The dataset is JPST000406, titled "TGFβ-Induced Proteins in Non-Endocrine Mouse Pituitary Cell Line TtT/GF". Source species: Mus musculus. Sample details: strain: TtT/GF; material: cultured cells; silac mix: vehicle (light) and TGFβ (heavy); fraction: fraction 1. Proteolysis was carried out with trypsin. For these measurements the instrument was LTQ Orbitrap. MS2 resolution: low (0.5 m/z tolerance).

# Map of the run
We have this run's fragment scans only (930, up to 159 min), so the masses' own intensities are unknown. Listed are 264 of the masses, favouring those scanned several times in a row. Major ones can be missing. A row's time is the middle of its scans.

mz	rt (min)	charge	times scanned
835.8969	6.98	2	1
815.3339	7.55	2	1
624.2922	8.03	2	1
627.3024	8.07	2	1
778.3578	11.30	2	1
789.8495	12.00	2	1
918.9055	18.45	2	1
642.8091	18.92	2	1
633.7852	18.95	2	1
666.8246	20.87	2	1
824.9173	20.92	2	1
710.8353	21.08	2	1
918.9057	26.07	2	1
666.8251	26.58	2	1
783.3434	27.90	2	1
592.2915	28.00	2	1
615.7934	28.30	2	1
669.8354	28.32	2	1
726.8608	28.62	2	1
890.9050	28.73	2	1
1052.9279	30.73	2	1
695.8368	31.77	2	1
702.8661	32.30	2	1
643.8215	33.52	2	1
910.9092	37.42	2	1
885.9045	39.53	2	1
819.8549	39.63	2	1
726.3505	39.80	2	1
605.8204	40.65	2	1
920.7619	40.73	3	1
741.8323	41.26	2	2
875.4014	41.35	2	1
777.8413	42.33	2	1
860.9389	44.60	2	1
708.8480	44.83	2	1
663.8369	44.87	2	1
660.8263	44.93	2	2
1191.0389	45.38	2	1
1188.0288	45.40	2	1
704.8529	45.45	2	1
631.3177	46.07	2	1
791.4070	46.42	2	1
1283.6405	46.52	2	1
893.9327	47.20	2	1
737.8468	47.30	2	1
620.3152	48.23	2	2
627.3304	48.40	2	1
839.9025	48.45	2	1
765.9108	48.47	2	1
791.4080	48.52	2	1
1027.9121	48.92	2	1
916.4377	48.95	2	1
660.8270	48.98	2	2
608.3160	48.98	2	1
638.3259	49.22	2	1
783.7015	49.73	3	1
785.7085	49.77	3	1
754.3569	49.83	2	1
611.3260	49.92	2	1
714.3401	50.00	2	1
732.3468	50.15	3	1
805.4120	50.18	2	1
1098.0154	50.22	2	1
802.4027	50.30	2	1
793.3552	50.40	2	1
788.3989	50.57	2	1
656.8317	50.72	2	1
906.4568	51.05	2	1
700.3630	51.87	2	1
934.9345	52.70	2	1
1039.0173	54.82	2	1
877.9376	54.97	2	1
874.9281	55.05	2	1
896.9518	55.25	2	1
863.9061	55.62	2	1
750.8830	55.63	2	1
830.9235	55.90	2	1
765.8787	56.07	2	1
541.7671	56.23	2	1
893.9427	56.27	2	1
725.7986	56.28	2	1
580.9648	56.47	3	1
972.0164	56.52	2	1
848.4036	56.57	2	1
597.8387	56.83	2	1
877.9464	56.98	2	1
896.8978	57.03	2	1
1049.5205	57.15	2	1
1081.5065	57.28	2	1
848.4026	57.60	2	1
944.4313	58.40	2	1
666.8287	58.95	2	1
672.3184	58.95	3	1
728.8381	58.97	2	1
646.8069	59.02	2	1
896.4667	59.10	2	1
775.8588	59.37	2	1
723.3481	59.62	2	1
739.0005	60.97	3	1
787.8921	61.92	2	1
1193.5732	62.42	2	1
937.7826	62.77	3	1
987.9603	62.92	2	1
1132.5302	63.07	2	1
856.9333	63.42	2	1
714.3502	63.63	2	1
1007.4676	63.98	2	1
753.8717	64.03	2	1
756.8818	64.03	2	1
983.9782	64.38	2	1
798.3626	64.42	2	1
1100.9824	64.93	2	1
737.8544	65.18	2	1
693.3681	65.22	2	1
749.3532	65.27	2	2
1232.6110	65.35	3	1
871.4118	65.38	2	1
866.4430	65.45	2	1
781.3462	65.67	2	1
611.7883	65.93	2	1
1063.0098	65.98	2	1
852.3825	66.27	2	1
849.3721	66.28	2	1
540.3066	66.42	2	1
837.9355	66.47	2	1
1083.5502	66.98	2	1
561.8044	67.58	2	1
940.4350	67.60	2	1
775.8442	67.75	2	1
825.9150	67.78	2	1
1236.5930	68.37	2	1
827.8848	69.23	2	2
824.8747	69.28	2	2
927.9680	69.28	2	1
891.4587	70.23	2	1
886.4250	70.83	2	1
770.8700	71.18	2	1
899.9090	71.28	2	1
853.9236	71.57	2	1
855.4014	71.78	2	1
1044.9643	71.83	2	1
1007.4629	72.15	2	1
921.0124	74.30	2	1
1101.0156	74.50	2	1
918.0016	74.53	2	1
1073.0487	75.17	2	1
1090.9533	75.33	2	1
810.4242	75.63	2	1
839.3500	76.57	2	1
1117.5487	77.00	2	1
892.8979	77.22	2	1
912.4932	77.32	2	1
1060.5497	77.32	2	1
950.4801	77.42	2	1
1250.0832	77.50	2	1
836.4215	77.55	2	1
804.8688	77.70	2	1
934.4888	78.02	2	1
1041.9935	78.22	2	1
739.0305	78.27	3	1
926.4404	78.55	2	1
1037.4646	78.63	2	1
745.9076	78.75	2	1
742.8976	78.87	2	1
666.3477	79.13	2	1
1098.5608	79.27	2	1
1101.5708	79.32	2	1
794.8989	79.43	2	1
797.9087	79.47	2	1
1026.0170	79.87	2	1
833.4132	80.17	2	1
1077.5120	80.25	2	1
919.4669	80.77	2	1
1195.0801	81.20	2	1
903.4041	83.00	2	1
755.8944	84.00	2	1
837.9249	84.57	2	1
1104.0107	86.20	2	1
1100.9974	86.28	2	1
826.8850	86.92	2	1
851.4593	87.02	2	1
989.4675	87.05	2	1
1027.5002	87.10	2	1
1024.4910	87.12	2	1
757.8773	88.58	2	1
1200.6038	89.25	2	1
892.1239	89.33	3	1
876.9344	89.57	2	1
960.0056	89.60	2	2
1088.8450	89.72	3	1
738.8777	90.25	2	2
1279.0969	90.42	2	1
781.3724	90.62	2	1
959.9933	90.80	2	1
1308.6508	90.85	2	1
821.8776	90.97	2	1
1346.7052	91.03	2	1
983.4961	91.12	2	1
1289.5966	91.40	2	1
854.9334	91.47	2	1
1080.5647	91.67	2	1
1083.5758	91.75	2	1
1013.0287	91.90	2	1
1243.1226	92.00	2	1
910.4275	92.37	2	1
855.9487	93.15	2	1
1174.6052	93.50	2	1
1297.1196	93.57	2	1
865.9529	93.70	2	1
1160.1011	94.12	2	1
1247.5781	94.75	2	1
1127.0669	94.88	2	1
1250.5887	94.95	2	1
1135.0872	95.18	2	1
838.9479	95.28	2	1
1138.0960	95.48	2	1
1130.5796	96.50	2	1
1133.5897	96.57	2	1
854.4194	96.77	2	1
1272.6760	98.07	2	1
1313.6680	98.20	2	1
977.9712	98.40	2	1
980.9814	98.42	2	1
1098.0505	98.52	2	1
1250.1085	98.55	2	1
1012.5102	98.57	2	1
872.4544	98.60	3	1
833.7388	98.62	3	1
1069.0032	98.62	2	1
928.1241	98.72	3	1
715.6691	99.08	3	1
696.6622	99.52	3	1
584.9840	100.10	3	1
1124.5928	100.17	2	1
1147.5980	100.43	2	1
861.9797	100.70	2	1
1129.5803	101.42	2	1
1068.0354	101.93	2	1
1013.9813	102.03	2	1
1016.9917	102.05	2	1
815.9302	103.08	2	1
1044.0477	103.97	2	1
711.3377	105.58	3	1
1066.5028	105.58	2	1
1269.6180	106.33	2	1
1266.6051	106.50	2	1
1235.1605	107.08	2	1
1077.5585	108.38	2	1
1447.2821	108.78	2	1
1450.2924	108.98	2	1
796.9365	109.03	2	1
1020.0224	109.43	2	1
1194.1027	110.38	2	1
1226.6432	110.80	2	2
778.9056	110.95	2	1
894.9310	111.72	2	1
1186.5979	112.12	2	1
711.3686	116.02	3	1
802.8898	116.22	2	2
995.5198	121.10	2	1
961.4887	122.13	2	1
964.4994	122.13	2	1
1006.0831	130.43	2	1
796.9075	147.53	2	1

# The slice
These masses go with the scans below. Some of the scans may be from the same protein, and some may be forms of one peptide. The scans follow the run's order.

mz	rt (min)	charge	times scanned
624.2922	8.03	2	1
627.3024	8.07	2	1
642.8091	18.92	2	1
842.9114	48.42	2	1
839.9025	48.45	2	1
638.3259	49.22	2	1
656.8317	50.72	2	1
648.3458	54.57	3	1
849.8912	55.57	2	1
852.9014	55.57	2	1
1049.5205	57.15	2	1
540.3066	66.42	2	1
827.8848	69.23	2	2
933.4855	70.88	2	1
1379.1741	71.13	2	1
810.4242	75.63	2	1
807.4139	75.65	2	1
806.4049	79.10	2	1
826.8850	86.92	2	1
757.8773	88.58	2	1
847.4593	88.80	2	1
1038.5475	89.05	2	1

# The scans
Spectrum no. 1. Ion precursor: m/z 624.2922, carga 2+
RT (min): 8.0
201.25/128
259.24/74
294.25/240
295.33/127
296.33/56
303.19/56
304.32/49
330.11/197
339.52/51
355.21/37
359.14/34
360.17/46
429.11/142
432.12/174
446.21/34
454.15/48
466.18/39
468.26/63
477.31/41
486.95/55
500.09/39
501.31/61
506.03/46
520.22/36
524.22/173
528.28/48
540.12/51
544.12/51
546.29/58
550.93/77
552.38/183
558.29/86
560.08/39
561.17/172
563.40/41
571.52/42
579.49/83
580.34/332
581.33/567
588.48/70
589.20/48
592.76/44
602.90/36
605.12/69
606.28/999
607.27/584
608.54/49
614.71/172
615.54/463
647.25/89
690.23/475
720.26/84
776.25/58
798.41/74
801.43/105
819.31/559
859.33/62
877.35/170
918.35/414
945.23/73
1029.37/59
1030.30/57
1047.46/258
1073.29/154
Putative peptide: SLEVEEEEQR
How sure: confident
Could also be: none
Protein: Nestin (Nes, Q6P5H2)
Marked peaks: b2 at 201.25, y2 at 303.19, b3 at 330.11, b4 at 429.11, y3 at 432.12, y8++ at 524.22, b5-H2O at 540.12, y4-NH3 at 544.12, b5 at 558.29, y4 at 561.17, precursor-H2O++ at 615.54, y5 at 690.23, b7-H2O at 798.41, y6 at 819.31, y7 at 918.35, b8 at 945.23, y8-H2O at 1029.37, y8 at 1047.46, b9 at 1073.29

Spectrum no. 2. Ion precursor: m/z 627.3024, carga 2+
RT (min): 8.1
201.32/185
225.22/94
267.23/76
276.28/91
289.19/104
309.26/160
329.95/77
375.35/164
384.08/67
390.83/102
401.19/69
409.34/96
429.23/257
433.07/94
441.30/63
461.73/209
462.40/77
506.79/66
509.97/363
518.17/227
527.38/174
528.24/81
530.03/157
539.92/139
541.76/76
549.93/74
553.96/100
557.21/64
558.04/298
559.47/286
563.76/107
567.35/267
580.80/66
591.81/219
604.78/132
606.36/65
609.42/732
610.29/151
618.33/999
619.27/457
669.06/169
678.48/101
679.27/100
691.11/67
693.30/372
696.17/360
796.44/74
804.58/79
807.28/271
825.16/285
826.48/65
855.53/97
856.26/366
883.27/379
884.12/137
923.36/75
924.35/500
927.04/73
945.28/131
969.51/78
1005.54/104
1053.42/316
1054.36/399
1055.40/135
Relative to scan 1, the neutral mass is about 6.02 Da heavier. Recurring here: scan 1's b2, b3, b4, b5 and b8. Shifted by that mass: scan 1's y2 to 309.26, y4 to 567.35, y5 to 696.17, y6 to 825.16, y7 to 924.35.
Putative peptide: SLEVEEEEQR[Label:13C(6)]
How sure: confident
Could also be: none
Protein: Nestin (Nes, Q6P5H2)
Marked peaks: b2 at 201.32, y2 at 309.26, b3 at 329.95, a4 at 401.19, b4 at 429.23, y8++ at 527.38, b5 at 558.04, y4 at 567.35, precursor-H2O++ at 618.33, y5 at 696.17, y6-H2O at 807.28, y6 at 825.16, y7 at 924.35, b8 at 945.28, y8 at 1053.42

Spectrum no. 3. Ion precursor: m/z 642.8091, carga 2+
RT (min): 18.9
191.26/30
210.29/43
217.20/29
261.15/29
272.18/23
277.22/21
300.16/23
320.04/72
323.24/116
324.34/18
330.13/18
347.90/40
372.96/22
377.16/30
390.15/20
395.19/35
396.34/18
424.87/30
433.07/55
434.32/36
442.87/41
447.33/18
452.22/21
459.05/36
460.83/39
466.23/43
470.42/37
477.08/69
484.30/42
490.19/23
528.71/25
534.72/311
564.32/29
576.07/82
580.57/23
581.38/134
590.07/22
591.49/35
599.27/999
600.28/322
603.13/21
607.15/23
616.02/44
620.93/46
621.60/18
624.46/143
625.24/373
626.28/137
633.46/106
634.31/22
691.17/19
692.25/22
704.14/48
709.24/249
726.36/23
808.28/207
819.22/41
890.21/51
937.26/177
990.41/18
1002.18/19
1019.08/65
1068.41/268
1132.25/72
Putative peptide: SEMEVQDAELK[Label:13C(6)]
How sure: confident
Could also be: none
Protein: Proliferation-associated protein 2G4 (Pa2g4, P50580)
Marked peaks: a3 at 320.04, b3 at 347.90, y3-H2O at 377.16, y3 at 395.19, b4-H2O at 459.05, y4 at 466.23, b4 at 477.08, y9++ at 534.72, b5 at 576.07, y5 at 581.38, y10++ at 599.27, precursor-H2O++ at 633.46, y6-NH3 at 692.25, b6 at 704.14, y6 at 709.24, y7 at 808.28, b7 at 819.22, b8 at 890.21, y8 at 937.26, y9 at 1068.41, b10 at 1132.25

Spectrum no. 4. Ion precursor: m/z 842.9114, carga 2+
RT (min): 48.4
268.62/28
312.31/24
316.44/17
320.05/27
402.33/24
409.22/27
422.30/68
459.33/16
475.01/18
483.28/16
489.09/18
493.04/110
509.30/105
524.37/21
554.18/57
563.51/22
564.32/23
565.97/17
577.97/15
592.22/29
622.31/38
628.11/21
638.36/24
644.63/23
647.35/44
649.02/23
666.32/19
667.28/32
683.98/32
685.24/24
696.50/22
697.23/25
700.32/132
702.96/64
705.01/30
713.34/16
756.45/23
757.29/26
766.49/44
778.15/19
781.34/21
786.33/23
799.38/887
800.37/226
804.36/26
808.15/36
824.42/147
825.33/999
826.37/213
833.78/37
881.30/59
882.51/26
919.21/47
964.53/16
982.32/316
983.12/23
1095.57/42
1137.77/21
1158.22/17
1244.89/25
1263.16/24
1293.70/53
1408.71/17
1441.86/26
Putative peptide: EFDPTITDGSLSGPSR[Label:13C(6)]
How sure: confident
Could also be: none
Protein: Caldesmon 1 (Cald1, E9QA15)
Marked peaks: y4 at 422.30, y5 at 509.30, y6 at 622.31, y13++ at 647.35, b6-H2O at 685.24, y14++ at 705.01, y8 at 766.49, b7-H2O at 786.33, b7 at 804.36, y9 at 881.30, b8 at 919.21, y10 at 982.32, y10 13C at 983.12, y11 at 1095.57, y13 at 1293.70

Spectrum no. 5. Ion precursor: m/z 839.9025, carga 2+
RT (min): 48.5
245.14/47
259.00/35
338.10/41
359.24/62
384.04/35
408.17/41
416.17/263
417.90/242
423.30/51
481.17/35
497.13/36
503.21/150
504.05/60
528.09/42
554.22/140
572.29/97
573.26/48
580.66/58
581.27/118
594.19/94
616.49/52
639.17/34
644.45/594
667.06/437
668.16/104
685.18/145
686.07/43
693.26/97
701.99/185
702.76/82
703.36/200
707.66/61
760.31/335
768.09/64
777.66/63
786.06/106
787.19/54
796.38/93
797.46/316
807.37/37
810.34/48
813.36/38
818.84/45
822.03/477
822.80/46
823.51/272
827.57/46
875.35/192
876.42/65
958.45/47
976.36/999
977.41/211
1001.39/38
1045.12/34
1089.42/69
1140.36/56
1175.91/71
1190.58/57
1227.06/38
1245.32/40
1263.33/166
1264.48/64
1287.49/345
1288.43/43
Relative to scan 4, this peptide measures about 6.02 Da lighter. Shifted by that mass: scan 4's y4 to 416.17, y5 to 503.21, y8 to 760.31, y9 to 875.35, y10 to 976.36.
Putative peptide: EFDPTITDGSLSGPSR
How sure: confident
Could also be: none
Protein: Caldesmon 1 (Cald1, E9QA15)
Marked peaks: y2-NH3 at 245.14, b2-H2O at 259.00, y3 at 359.24, y4 at 416.17, y5 at 503.21, y5 13C at 504.05, b5-H2O at 572.29, b5-H2O 13C at 573.26, y13++ at 644.45, b6-H2O at 685.18, b6-H2O 13C at 686.07, y14++ at 701.99, y7 or b6 at 703.36, y8 at 760.31, y9 at 875.35, y9 13C at 876.42, y10 at 976.36, y10 13C at 977.41, y11 at 1089.42, y12 at 1190.58, y13 at 1287.49, y13 13C at 1288.43

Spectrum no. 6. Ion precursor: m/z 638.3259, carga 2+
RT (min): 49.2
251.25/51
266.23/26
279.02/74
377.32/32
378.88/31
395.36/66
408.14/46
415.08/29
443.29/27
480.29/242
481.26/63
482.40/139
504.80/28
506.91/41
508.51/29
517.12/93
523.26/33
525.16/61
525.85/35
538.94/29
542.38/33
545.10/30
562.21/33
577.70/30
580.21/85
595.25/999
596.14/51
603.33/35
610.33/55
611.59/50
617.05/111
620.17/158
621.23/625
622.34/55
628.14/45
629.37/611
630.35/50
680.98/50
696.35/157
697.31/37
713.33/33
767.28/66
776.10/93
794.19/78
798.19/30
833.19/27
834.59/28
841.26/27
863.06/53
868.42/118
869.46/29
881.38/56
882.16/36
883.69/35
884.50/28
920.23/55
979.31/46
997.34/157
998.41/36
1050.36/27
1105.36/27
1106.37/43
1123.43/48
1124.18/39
Putative peptide: DYETATLSEIK[Label:13C(6)]
How sure: confident
Could also be: none
Protein: Alpha-actinin-1 (Actn1, Q7TPR4)
Marked peaks: y2 at 266.23, b2 at 279.02, y3 at 395.36, b3 at 408.14, y4 at 482.40, b5-H2O at 562.21, b5 at 580.21, y5 at 595.25, y5 13C at 596.14, precursor-H2O++ at 629.37, y6 at 696.35, y6 13C at 697.31, y7 at 767.28, b7-H2O at 776.10, b7 at 794.19, y8 at 868.42, y8 13C at 869.46, b8 at 881.38, y9 at 997.34, y9 13C at 998.41, b10-H2O at 1105.36, b10 at 1123.43

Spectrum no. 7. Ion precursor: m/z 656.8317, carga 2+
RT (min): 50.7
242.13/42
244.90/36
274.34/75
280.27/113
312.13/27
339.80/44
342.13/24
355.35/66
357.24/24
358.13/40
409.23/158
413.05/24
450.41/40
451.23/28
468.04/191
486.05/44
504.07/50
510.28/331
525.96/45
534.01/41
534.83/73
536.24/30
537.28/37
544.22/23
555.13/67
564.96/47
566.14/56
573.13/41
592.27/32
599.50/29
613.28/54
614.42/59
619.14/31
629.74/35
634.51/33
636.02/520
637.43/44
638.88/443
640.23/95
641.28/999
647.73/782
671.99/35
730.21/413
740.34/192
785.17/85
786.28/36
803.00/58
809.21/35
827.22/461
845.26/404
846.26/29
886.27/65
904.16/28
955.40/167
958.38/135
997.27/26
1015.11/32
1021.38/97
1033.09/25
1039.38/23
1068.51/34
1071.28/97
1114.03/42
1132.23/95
Putative peptide: EDIQSVMTEVR[Label:13C(6)]
How sure: confident
Could also be: none
Protein: Coatomer subunit beta (Copb1, Q9JIF7)
Marked peaks: y2 at 280.27, b3 at 358.13, y3 at 409.23, b4-H2O at 468.04, y4 at 510.28, y9++ at 534.83, b5-H2O at 555.13, b5 at 573.13, y10++ at 592.27, y5 at 641.28, precursor-H2O++ at 647.73, y6 at 740.34, b7-H2O at 785.17, y7 at 827.22, b8-H2O at 886.27, y8 at 955.40, y9 at 1068.51

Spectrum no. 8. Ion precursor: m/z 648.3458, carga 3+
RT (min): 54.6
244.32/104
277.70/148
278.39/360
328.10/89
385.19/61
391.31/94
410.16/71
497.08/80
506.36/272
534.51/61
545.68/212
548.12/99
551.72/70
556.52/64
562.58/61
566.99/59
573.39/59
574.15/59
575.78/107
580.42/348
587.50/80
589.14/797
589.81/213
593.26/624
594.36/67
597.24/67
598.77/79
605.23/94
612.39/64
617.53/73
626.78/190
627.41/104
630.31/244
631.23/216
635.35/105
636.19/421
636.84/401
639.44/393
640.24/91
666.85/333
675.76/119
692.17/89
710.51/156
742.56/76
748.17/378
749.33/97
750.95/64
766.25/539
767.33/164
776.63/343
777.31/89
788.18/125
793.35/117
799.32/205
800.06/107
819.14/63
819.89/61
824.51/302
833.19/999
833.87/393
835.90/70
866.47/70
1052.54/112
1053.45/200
Putative peptide: EESPPLIGQQATVSDIPR[Label:13C(6)]
How sure: confident
Could also be: none
Protein: Fibronectin (Fn1, P11276)
Marked peaks: y2 at 278.39, b3-H2O at 328.10, y3 at 391.31, y9++ at 497.08, y4 at 506.36, y10-H2O++ at 551.72, b11++ at 575.78, y11++ at 589.14, y5 at 593.26, y5 13C at 594.36, b12++ at 626.78, b6-H2O at 635.35, b13-H2O++ at 666.85, b13++ at 675.76, y6 at 692.17, b14-H2O++ at 710.51, y14++ at 750.95, b7 at 766.25, b7 13C at 767.33, b15++ at 776.63, y7 at 793.35, y15++ at 799.32, b16-H2O++ at 824.51, b16++ at 833.19

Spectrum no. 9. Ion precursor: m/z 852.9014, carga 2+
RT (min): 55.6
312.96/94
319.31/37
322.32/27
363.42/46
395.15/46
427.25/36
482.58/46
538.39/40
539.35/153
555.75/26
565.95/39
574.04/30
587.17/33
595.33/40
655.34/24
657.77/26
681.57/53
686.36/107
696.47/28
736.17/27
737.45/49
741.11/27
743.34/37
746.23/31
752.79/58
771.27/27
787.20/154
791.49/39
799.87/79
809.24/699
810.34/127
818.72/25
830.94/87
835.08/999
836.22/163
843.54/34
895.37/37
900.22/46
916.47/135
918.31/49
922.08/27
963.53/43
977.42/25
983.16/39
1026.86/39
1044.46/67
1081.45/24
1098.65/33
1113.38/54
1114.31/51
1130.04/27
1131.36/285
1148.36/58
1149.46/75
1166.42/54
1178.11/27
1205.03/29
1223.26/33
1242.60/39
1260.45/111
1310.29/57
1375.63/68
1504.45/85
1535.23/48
Putative peptide: SLEDESQETFGSLEK[Label:13C(6)]
How sure: confident
Could also be: none
Protein: Nestin (Nes, Q6P5H2)
Marked peaks: y3 at 395.15, b4-H2O at 427.25, y5 at 539.35, b5 at 574.04, y6 at 686.36, y13++ at 752.79, b7-H2O at 771.27, y7 at 787.20, y14++ at 809.24, b8-H2O at 900.22, y8 at 916.47, b8 at 918.31, y9 at 1044.46, y10-H2O at 1113.38, y10 at 1131.36, b10-H2O at 1148.36, b10-NH3 at 1149.46, b10 at 1166.42, b11 at 1223.26, y11-H2O at 1242.60, y11 at 1260.45, b12 at 1310.29, y12 at 1375.63, y13 at 1504.45

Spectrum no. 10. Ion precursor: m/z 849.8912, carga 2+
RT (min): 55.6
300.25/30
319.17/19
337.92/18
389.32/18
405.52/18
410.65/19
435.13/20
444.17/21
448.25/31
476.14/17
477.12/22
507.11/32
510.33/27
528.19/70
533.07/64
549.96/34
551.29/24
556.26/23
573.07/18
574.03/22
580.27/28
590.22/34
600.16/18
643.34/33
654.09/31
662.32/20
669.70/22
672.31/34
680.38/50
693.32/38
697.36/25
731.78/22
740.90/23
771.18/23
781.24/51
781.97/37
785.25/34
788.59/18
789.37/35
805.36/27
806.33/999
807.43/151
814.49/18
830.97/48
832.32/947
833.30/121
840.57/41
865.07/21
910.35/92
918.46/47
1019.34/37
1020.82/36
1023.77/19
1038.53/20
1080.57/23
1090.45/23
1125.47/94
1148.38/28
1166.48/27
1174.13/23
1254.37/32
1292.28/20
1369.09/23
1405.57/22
Relative to scan 9, this peptide measures about 6.02 Da lighter. Recurring here: that scan's b5, b8 and b10. Shifted by that mass: that scan's y5 to 533.07, y6 to 680.38, y7 to 781.24, y8 to 910.35, y9 to 1038.53.
Putative peptide: SLEDESQETFGSLEK
How sure: confident
Could also be: none
Protein: Nestin (Nes, Q6P5H2)
Marked peaks: y4 at 476.14, y5 at 533.07, b5-H2O at 556.26, b5 at 574.03, b6-H2O at 643.34, y6 at 680.38, b7-H2O at 771.18, y7 at 781.24, b7 at 789.37, y14++ at 806.33, y8 at 910.35, b8 at 918.46, b9 at 1019.34, y9 at 1038.53, y10 at 1125.47, b10-H2O at 1148.38, b10 at 1166.48, y11 at 1254.37, b13-H2O at 1405.57

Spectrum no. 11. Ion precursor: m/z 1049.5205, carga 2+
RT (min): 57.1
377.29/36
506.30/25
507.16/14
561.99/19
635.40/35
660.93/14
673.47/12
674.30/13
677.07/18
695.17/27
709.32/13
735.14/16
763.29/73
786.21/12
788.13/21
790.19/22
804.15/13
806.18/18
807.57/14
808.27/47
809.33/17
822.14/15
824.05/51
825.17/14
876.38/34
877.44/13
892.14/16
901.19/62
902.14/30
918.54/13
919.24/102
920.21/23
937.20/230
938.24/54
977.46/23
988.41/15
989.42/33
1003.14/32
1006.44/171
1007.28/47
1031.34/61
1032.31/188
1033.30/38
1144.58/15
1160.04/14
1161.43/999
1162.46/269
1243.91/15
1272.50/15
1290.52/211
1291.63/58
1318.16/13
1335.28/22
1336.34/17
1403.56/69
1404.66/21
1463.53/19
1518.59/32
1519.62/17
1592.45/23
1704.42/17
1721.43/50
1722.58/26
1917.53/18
Putative peptide: YIDSTDLEPSTLQEEPVR[Label:13C(6)]
How sure: confident
Could also be: none
Protein: CTP synthase 1 (Ctps1, P70698)
Marked peaks: y3 at 377.29, y4 at 506.30, y5 at 635.40, b6 at 695.17, y6 at 763.29, b7-H2O at 790.19, b7 at 808.27, b7 13C at 809.33, y7 at 876.38, y7 13C at 877.44, b8-H2O at 919.24, b8-H2O 13C at 920.21, b8 at 937.20, b8 13C at 938.24, y8 at 977.46, a9 at 1006.44, y10 at 1161.43, y10 13C at 1162.46, y11 at 1290.52, y11 13C at 1291.63, b12 at 1335.28, b12 13C at 1336.34, y12 at 1403.56, y12 13C at 1404.66, b13 at 1463.53, y13 at 1518.59, y13 13C at 1519.62, b14 at 1592.45, b15 at 1721.43, b15 13C at 1722.58

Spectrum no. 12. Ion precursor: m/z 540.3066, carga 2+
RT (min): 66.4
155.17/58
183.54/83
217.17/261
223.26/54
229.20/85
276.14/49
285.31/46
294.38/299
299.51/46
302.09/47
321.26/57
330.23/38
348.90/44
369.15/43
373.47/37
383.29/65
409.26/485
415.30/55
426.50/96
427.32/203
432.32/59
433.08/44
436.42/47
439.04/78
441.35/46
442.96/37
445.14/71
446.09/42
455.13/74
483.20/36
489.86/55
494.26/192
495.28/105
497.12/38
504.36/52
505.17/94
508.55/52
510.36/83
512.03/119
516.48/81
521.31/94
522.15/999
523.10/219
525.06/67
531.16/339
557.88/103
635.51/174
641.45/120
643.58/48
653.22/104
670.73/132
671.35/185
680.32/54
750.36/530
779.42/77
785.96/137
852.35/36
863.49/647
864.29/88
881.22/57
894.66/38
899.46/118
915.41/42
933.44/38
Putative peptide: SEIDLLDIR[Label:13C(6)]
How sure: leaning
Could also be: SELDLLDIR[Label:13C(6)] - doubtful
I/L variants: identical fragment masses.
Protein: Annexin A3 (Anxa3, O35639) (or a close relative)
Marked peaks, assuming the first: b2 at 217.17, y2-H2O at 276.14, y2 at 294.38, a3 at 302.09, b3 at 330.23, y3 at 409.26, b4-H2O at 427.32, y7++ at 432.32, b4 at 445.14, y4-H2O at 504.36, y4 at 522.15, y4 13C at 523.10, precursor-H2O++ at 531.16, y5 at 635.51, b6-H2O at 653.22, b6 at 671.35, y6 at 750.36, y7 at 863.49, b8 at 899.46

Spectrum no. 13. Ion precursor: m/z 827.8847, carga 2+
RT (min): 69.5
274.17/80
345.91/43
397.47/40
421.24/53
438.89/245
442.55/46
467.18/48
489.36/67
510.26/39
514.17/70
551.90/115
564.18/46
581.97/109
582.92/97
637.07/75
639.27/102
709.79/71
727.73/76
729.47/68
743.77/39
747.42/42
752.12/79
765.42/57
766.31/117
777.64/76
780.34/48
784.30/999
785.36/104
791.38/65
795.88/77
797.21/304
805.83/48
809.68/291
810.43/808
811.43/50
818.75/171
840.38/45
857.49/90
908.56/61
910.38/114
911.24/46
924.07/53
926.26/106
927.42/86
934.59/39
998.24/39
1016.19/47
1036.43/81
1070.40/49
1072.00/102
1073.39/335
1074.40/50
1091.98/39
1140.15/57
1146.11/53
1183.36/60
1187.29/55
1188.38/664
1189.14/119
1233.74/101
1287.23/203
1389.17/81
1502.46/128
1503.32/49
Putative peptide: FGYVDFESAEDLEK[Label:13C(6)]
How sure: confident
Could also be: none
Protein: Nucleolin (Ncl, P09405)
Marked peaks: b4 at 467.18, y4 at 510.26, b5-H2O at 564.18, b5 at 581.97, y5 at 639.27, y7 at 797.21, precursor-H2O++ at 818.75, y8 at 926.26, b9-H2O at 998.24, b9 at 1016.19, y9 at 1073.39, y9 13C at 1074.40, y10 at 1188.38, b13 at 1502.46, b13 13C at 1503.32

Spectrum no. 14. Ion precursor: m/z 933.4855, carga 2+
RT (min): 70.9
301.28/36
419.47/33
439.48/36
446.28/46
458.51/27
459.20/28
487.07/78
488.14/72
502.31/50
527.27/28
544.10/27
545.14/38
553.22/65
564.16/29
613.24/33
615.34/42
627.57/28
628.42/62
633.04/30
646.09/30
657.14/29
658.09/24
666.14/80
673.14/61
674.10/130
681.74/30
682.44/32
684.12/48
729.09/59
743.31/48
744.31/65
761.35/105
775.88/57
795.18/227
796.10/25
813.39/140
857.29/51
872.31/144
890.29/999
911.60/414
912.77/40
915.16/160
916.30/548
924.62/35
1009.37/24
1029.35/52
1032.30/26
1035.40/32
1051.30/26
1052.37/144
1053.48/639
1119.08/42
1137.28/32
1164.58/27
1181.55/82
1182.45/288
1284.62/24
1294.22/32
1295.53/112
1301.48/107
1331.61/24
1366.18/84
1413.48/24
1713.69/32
Putative peptide: LTVADALEPVQFEDGQK[Label:13C(6)]
How sure: confident
Could also be: none
Protein: cAMP-dependent protein kinase type I-alpha regulatory subunit (Prkar1a, Q9DBC7)
Marked peaks: y9++ at 527.27, b6-H2O at 553.22, y5-H2O at 564.16, b7-H2O at 666.14, y6 at 729.09, b8-H2O at 795.18, b8-H2O 13C at 796.10, b8 at 813.39, y7 at 857.29, b10 at 1009.37, y9-H2O at 1035.40, y9 at 1053.48, y10-H2O at 1164.58, y10 at 1182.45, b12 at 1284.62, y11 at 1295.53, b13 at 1413.48, b16 at 1713.69

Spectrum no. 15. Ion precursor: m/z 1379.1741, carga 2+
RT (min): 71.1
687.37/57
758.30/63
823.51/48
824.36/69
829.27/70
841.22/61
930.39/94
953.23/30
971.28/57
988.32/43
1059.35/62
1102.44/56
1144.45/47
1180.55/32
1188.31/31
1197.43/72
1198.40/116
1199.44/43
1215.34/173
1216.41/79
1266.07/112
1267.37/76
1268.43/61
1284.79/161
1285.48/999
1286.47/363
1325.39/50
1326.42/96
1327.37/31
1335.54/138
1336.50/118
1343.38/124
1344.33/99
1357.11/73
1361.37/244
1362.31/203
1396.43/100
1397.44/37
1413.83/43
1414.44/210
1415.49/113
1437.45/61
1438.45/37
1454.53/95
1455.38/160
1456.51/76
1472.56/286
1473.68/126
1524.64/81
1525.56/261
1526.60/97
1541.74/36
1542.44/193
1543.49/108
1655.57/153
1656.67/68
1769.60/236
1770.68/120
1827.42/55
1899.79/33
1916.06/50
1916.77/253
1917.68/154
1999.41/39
Putative peptide: LLGADSANVFNIQEPEETAANQEYK[Label:13C(6)]
How sure: confident
Could also be: none
Protein: Isoform 3 of Palladin (Palld, Q9ET54-3) (or a close relative)
Marked peaks: y5 at 687.37, y6 at 758.30, b9-NH3 at 824.36, y7 at 829.27, b9 at 841.22, y8 at 930.39, b10-NH3 at 971.28, b10 at 988.32, y9 at 1059.35, b11 at 1102.44, y20++ at 1144.45, y10 at 1188.31, b12-H2O at 1197.43, b12-NH3 at 1198.40, b12-NH3 13C at 1199.44, b12 at 1215.34, b12 13C at 1216.41, y23++ at 1266.07, y11-H2O at 1267.37, y11 at 1285.48, y11 13C at 1286.47, b13-H2O at 1325.39, b13-NH3 at 1326.42, b13-NH3 13C at 1327.37, b13 at 1343.38, b13 13C at 1344.33, y12-H2O at 1396.43, y12 at 1414.44, y12 13C at 1415.49, b14-H2O at 1454.53, b14-NH3 at 1455.38, b14-NH3 13C at 1456.51, b14 at 1472.56, b14 13C at 1473.68, y13-H2O at 1524.64, y13-NH3 at 1525.56, y13-NH3 13C at 1526.60, y13 at 1542.44, y13 13C at 1543.49, y14 at 1655.57, y14 13C at 1656.67, y15 at 1769.60, y15 13C at 1770.68, y16-NH3 at 1899.79, y16 at 1916.77, y16 13C at 1917.68

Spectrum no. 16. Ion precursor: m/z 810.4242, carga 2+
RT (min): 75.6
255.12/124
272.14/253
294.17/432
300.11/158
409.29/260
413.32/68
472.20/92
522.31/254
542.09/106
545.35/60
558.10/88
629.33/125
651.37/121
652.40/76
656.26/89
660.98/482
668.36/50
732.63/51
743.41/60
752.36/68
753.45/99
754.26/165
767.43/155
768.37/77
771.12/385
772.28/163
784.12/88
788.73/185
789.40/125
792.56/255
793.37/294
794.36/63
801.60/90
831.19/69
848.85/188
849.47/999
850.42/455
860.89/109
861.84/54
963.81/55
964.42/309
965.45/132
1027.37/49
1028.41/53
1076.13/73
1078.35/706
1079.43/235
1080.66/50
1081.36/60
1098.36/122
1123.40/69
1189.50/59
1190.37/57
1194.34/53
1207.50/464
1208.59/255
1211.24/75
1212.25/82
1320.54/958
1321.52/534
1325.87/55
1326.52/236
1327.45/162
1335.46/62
Putative peptide: WILENDPTELDLR[Label:13C(6)]
How sure: confident
Could also be: none
Protein: E3 ubiquitin-protein ligase NEDD4 (Nedd4, P46935)
Marked peaks: a2 at 272.14, y2 at 294.17, b2 at 300.11, y3 at 409.29, b3 at 413.32, y4 at 522.31, b4 at 542.09, y5 at 651.37, b5 at 656.26, y11++ at 660.98, a6 at 743.41, y6 at 752.36, b6-NH3 at 754.26, b6 at 771.12, b6 13C at 772.28, precursor-H2O++ at 801.60, y7 at 849.47, y7 13C at 850.42, y8 at 964.42, y8 13C at 965.45, y9 at 1078.35, y9 13C at 1079.43, b9-NH3 at 1081.36, b9 at 1098.36, y10-H2O at 1189.50, y10 at 1207.50, y10 13C at 1208.59, y11 at 1320.54, y11 13C at 1321.52, b11 at 1326.52, b11 13C at 1327.45

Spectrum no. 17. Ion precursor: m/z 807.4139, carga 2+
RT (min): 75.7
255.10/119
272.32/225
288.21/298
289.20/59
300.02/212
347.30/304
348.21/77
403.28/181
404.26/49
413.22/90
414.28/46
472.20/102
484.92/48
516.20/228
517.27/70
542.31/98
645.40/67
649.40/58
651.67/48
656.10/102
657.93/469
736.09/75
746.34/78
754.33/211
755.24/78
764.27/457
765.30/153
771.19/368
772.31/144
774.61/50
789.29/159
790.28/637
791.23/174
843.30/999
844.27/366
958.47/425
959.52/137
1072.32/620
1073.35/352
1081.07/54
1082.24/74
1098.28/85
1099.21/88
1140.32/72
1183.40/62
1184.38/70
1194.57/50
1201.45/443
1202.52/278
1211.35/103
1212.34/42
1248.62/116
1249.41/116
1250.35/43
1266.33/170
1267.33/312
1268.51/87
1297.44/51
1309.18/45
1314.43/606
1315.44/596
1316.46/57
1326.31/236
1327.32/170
Relative to scan 16, the neutral mass is about 6.02 Da lighter. Shared peaks include scan 16's b2, b3, b4, b5, b6, b9 and b11. Moved by the same mass: scan 16's y2 to 288.21, y3 to 403.28, y4 to 516.20, y5 to 645.40, y6 to 746.34.
Putative peptide: WILENDPTELDLR
How sure: confident
Could also be: none
Protein: E3 ubiquitin-protein ligase NEDD4 (Nedd4, P46935)
Marked peaks: y2 at 288.21, b2 at 300.02, y3 at 403.28, y3 13C at 404.26, b3 at 413.22, y4 at 516.20, y4 13C at 517.27, b4 at 542.31, y5 at 645.40, b5 at 656.10, y11++ at 657.93, y6 at 746.34, b6-NH3 at 754.33, b6-NH3 13C at 755.24, b6 at 771.19, b6 13C at 772.31, y7 at 843.30, y7 13C at 844.27, y8 at 958.47, y8 13C at 959.52, y9 at 1072.32, y9 13C at 1073.35, b9 at 1098.28, y10-NH3 at 1184.38, b10-NH3 at 1194.57, y10 at 1201.45, y10 13C at 1202.52, b10 at 1211.35, b10 13C at 1212.34, y11-NH3 at 1297.44, y11 at 1314.43, y11 13C at 1315.44, b11 at 1326.31, b11 13C at 1327.32

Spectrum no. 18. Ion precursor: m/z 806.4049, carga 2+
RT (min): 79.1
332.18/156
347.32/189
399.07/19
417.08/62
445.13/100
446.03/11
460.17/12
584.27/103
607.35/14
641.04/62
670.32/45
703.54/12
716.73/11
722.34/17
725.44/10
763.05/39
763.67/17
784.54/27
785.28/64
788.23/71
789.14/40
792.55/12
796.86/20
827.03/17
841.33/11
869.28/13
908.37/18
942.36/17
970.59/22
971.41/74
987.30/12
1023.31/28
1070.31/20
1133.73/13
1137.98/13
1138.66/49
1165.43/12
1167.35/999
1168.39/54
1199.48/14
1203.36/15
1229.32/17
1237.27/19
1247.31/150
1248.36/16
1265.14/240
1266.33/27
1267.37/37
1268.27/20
Putative peptide: TDDIPVWDQEFLK[Label:13C(6)]
How sure: confident
Could also be: none
Protein: S-phase kinase-associated protein 1 (Skp1, Q9WTX5)
Marked peaks: b3 at 332.18, a4 at 417.08, b4 at 445.13, b4 13C at 446.03, y9++ at 584.27, y5 at 670.32, y6 at 785.28, y7 at 971.41, y9 at 1167.35, y9 13C at 1168.39

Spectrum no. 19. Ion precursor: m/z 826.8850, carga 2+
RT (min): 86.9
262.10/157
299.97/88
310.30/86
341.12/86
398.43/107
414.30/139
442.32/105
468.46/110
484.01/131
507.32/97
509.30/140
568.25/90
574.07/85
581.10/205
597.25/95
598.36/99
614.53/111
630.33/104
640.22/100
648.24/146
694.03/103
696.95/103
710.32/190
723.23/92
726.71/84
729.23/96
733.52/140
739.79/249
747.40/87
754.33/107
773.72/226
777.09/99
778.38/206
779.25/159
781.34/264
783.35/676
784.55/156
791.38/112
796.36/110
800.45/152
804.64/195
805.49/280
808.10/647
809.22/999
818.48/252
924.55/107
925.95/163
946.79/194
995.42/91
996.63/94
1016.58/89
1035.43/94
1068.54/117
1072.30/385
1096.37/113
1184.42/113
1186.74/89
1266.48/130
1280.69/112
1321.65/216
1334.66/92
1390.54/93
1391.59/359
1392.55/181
Putative peptide: TC[Carbamidomethyl]GFDFSGALEDISK[Label:13C(6)]
How sure: confident
Could also be: none
Protein: Aspartate aminotransferase, mitochondrial (Got2, P05202)
Marked peaks: b2 at 262.10, b5 at 581.10, y5 at 597.25, y6 at 710.32, y7 at 781.34, y10 at 1072.30, y12 at 1334.66, y13 at 1391.59, y13 13C at 1392.55

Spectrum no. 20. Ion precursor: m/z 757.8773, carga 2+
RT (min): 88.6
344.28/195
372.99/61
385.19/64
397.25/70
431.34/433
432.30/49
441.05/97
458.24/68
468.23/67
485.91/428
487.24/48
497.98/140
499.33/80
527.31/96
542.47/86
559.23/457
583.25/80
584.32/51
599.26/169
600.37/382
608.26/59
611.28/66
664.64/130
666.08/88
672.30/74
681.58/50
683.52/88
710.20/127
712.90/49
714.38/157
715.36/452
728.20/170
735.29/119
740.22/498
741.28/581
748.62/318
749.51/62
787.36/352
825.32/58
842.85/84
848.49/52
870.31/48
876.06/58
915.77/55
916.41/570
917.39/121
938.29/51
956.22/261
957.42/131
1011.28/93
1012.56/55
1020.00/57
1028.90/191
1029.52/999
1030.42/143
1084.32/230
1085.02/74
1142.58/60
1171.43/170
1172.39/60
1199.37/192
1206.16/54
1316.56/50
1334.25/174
Putative peptide: DAEGILEDLQSYR[Label:13C(6)]
How sure: confident
Could also be: none
Protein: CYFIP-related Rac1 interactor B (Cyrib, Q921M7)
Marked peaks: y2 at 344.28, b4 at 372.99, y3 at 431.34, y3 13C at 432.30, a5 at 458.24, b5-H2O at 468.23, b5 at 485.91, y4 at 559.23, b6 at 599.26, y10++ at 600.37, y11++ at 664.64, y5 at 672.30, b7-H2O at 710.20, b7 at 728.20, precursor-H2O++ at 748.62, y6 at 787.36, b8-H2O at 825.32, y7 at 916.41, y7 13C at 917.39, b9-H2O at 938.29, b9 at 956.22, y8-NH3 at 1012.56, y8 at 1029.52, y8 13C at 1030.42, b10 at 1084.32, y9 at 1142.58, b11 at 1171.43, b11 13C at 1172.39, y10 at 1199.37, b12-H2O at 1316.56

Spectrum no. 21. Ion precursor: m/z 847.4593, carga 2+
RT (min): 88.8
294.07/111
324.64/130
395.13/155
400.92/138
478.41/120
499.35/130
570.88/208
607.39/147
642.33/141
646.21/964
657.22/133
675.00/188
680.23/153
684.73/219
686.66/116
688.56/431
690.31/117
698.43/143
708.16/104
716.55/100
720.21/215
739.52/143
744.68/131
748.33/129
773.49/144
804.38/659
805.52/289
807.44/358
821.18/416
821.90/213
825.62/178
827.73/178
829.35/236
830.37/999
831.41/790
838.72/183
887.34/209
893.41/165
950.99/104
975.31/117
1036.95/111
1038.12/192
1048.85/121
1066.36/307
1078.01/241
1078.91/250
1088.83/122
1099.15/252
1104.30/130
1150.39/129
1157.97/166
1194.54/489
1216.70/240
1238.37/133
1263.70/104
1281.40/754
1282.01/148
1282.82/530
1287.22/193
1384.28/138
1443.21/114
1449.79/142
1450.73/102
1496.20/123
Putative peptide: EGLISQDGSSLEALLR[Label:13C(6)]
How sure: confident
Could also be: none
Protein: Zinc finger protein ubi-d4 (Dpf2, Q61103)
Marked peaks: y2 at 294.07, b4-H2O at 395.13, y4 at 478.41, y5 at 607.39, y6 at 720.21, y7 at 807.44, b9 at 887.34, y10 at 1066.36, y11 at 1194.54, y12 at 1281.40

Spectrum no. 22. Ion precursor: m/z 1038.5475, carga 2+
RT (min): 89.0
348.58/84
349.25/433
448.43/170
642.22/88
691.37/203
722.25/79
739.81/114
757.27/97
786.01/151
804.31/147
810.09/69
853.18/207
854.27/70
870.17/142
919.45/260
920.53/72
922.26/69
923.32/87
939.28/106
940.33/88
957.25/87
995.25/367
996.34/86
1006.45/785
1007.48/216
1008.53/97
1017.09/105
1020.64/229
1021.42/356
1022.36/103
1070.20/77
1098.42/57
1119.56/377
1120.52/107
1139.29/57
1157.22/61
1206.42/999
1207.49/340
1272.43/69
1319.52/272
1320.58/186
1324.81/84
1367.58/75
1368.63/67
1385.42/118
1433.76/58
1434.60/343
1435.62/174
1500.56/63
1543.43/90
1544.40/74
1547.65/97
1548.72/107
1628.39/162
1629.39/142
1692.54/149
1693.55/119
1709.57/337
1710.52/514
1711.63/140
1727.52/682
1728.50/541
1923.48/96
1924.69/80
Putative peptide: LDGNELDLSLSDLNEVPVK[Label:13C(6)]
How sure: confident
Could also be: none
Protein: Leucine-rich repeat-containing protein 59 (Lrrc59, Q922Q8)
Marked peaks: y3 at 349.25, y4 at 448.43, b6 at 642.22, y6 at 691.37, b7 at 757.27, y7 at 804.31, b8-NH3 at 853.18, b8-NH3 13C at 854.27, b8 at 870.17, y8 at 919.45, y8 13C at 920.53, b9-H2O at 939.28, b9 at 957.25, y9 at 1006.45, y9 13C at 1007.48, b10 at 1070.20, y10 at 1119.56, y10 13C at 1120.52, b11-H2O at 1139.29, b11 at 1157.22, y11 at 1206.42, y11 13C at 1207.49, b12 at 1272.43, y12 at 1319.52, y12 13C at 1320.58, b13-H2O at 1367.58, b13 at 1385.42, y13 at 1434.60, y13 13C at 1435.62, y14 at 1547.65, y14 13C at 1548.72, b15 at 1628.39, b15 13C at 1629.39, b16-H2O at 1709.57, b16 at 1727.52, b16 13C at 1728.50

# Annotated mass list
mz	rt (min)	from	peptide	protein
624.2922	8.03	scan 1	SLEVEEEEQR	Nes
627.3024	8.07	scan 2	SLEVEEEEQR[Label:13C(6)]	Nes
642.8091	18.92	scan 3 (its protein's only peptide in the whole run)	SEMEVQDAELK[Label:13C(6)]	Pa2g4 (rests on one peptide)
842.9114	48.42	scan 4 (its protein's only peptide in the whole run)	EFDPTITDGSLSGPSR[Label:13C(6)]	Cald1 (rests on one peptide)
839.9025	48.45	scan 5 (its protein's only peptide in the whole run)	EFDPTITDGSLSGPSR	Cald1 (rests on one peptide)
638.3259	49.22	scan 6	DYETATLSEIK[Label:13C(6)]	Actn1
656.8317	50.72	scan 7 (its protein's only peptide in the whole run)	EDIQSVMTEVR[Label:13C(6)]	Copb1 (rests on one peptide)
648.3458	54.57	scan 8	EESPPLIGQQATVSDIPR[Label:13C(6)]	Fn1
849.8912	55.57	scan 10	SLEDESQETFGSLEK	Nes
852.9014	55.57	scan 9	SLEDESQETFGSLEK[Label:13C(6)]	Nes
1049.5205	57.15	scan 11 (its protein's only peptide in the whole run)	YIDSTDLEPSTLQEEPVR[Label:13C(6)]	Ctps1 (rests on one peptide)
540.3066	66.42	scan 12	SEIDLLDIR[Label:13C(6)] (I or L uncertain)	Anxa3 (or a close relative)
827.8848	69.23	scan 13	FGYVDFESAEDLEK[Label:13C(6)]	Ncl
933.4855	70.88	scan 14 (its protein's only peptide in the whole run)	LTVADALEPVQFEDGQK[Label:13C(6)]	Prkar1a (rests on one peptide)
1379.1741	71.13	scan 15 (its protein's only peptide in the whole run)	LLGADSANVFNIQEPEETAANQEYK[Label:13C(6)]	Palld (or a close relative) (rests on one peptide)
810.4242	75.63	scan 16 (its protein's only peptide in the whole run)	WILENDPTELDLR[Label:13C(6)]	Nedd4 (rests on one peptide)
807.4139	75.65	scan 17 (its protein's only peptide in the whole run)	WILENDPTELDLR	Nedd4 (rests on one peptide)
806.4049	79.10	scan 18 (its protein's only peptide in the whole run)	TDDIPVWDQEFLK[Label:13C(6)]	Skp1 (rests on one peptide)
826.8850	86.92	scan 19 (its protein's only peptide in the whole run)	TC[Carbamidomethyl]GFDFSGALEDISK[Label:13C(6)]	Got2 (rests on one peptide)
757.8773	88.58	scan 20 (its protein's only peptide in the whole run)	DAEGILEDLQSYR[Label:13C(6)]	Cyrib (rests on one peptide)
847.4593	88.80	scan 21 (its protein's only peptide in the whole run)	EGLISQDGSSLEALLR[Label:13C(6)]	Dpf2 (rests on one peptide)
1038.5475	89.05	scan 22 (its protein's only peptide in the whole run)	LDGNELDLSLSDLNEVPVK[Label:13C(6)]	Lrrc59 (rests on one peptide)

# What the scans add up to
- Scans 1, 2, 9 and 10: 2 peptides of Nestin (Nes, Q6P5H2). These scans cover residues 862-871 and 1010-1024 of its 1864 residues.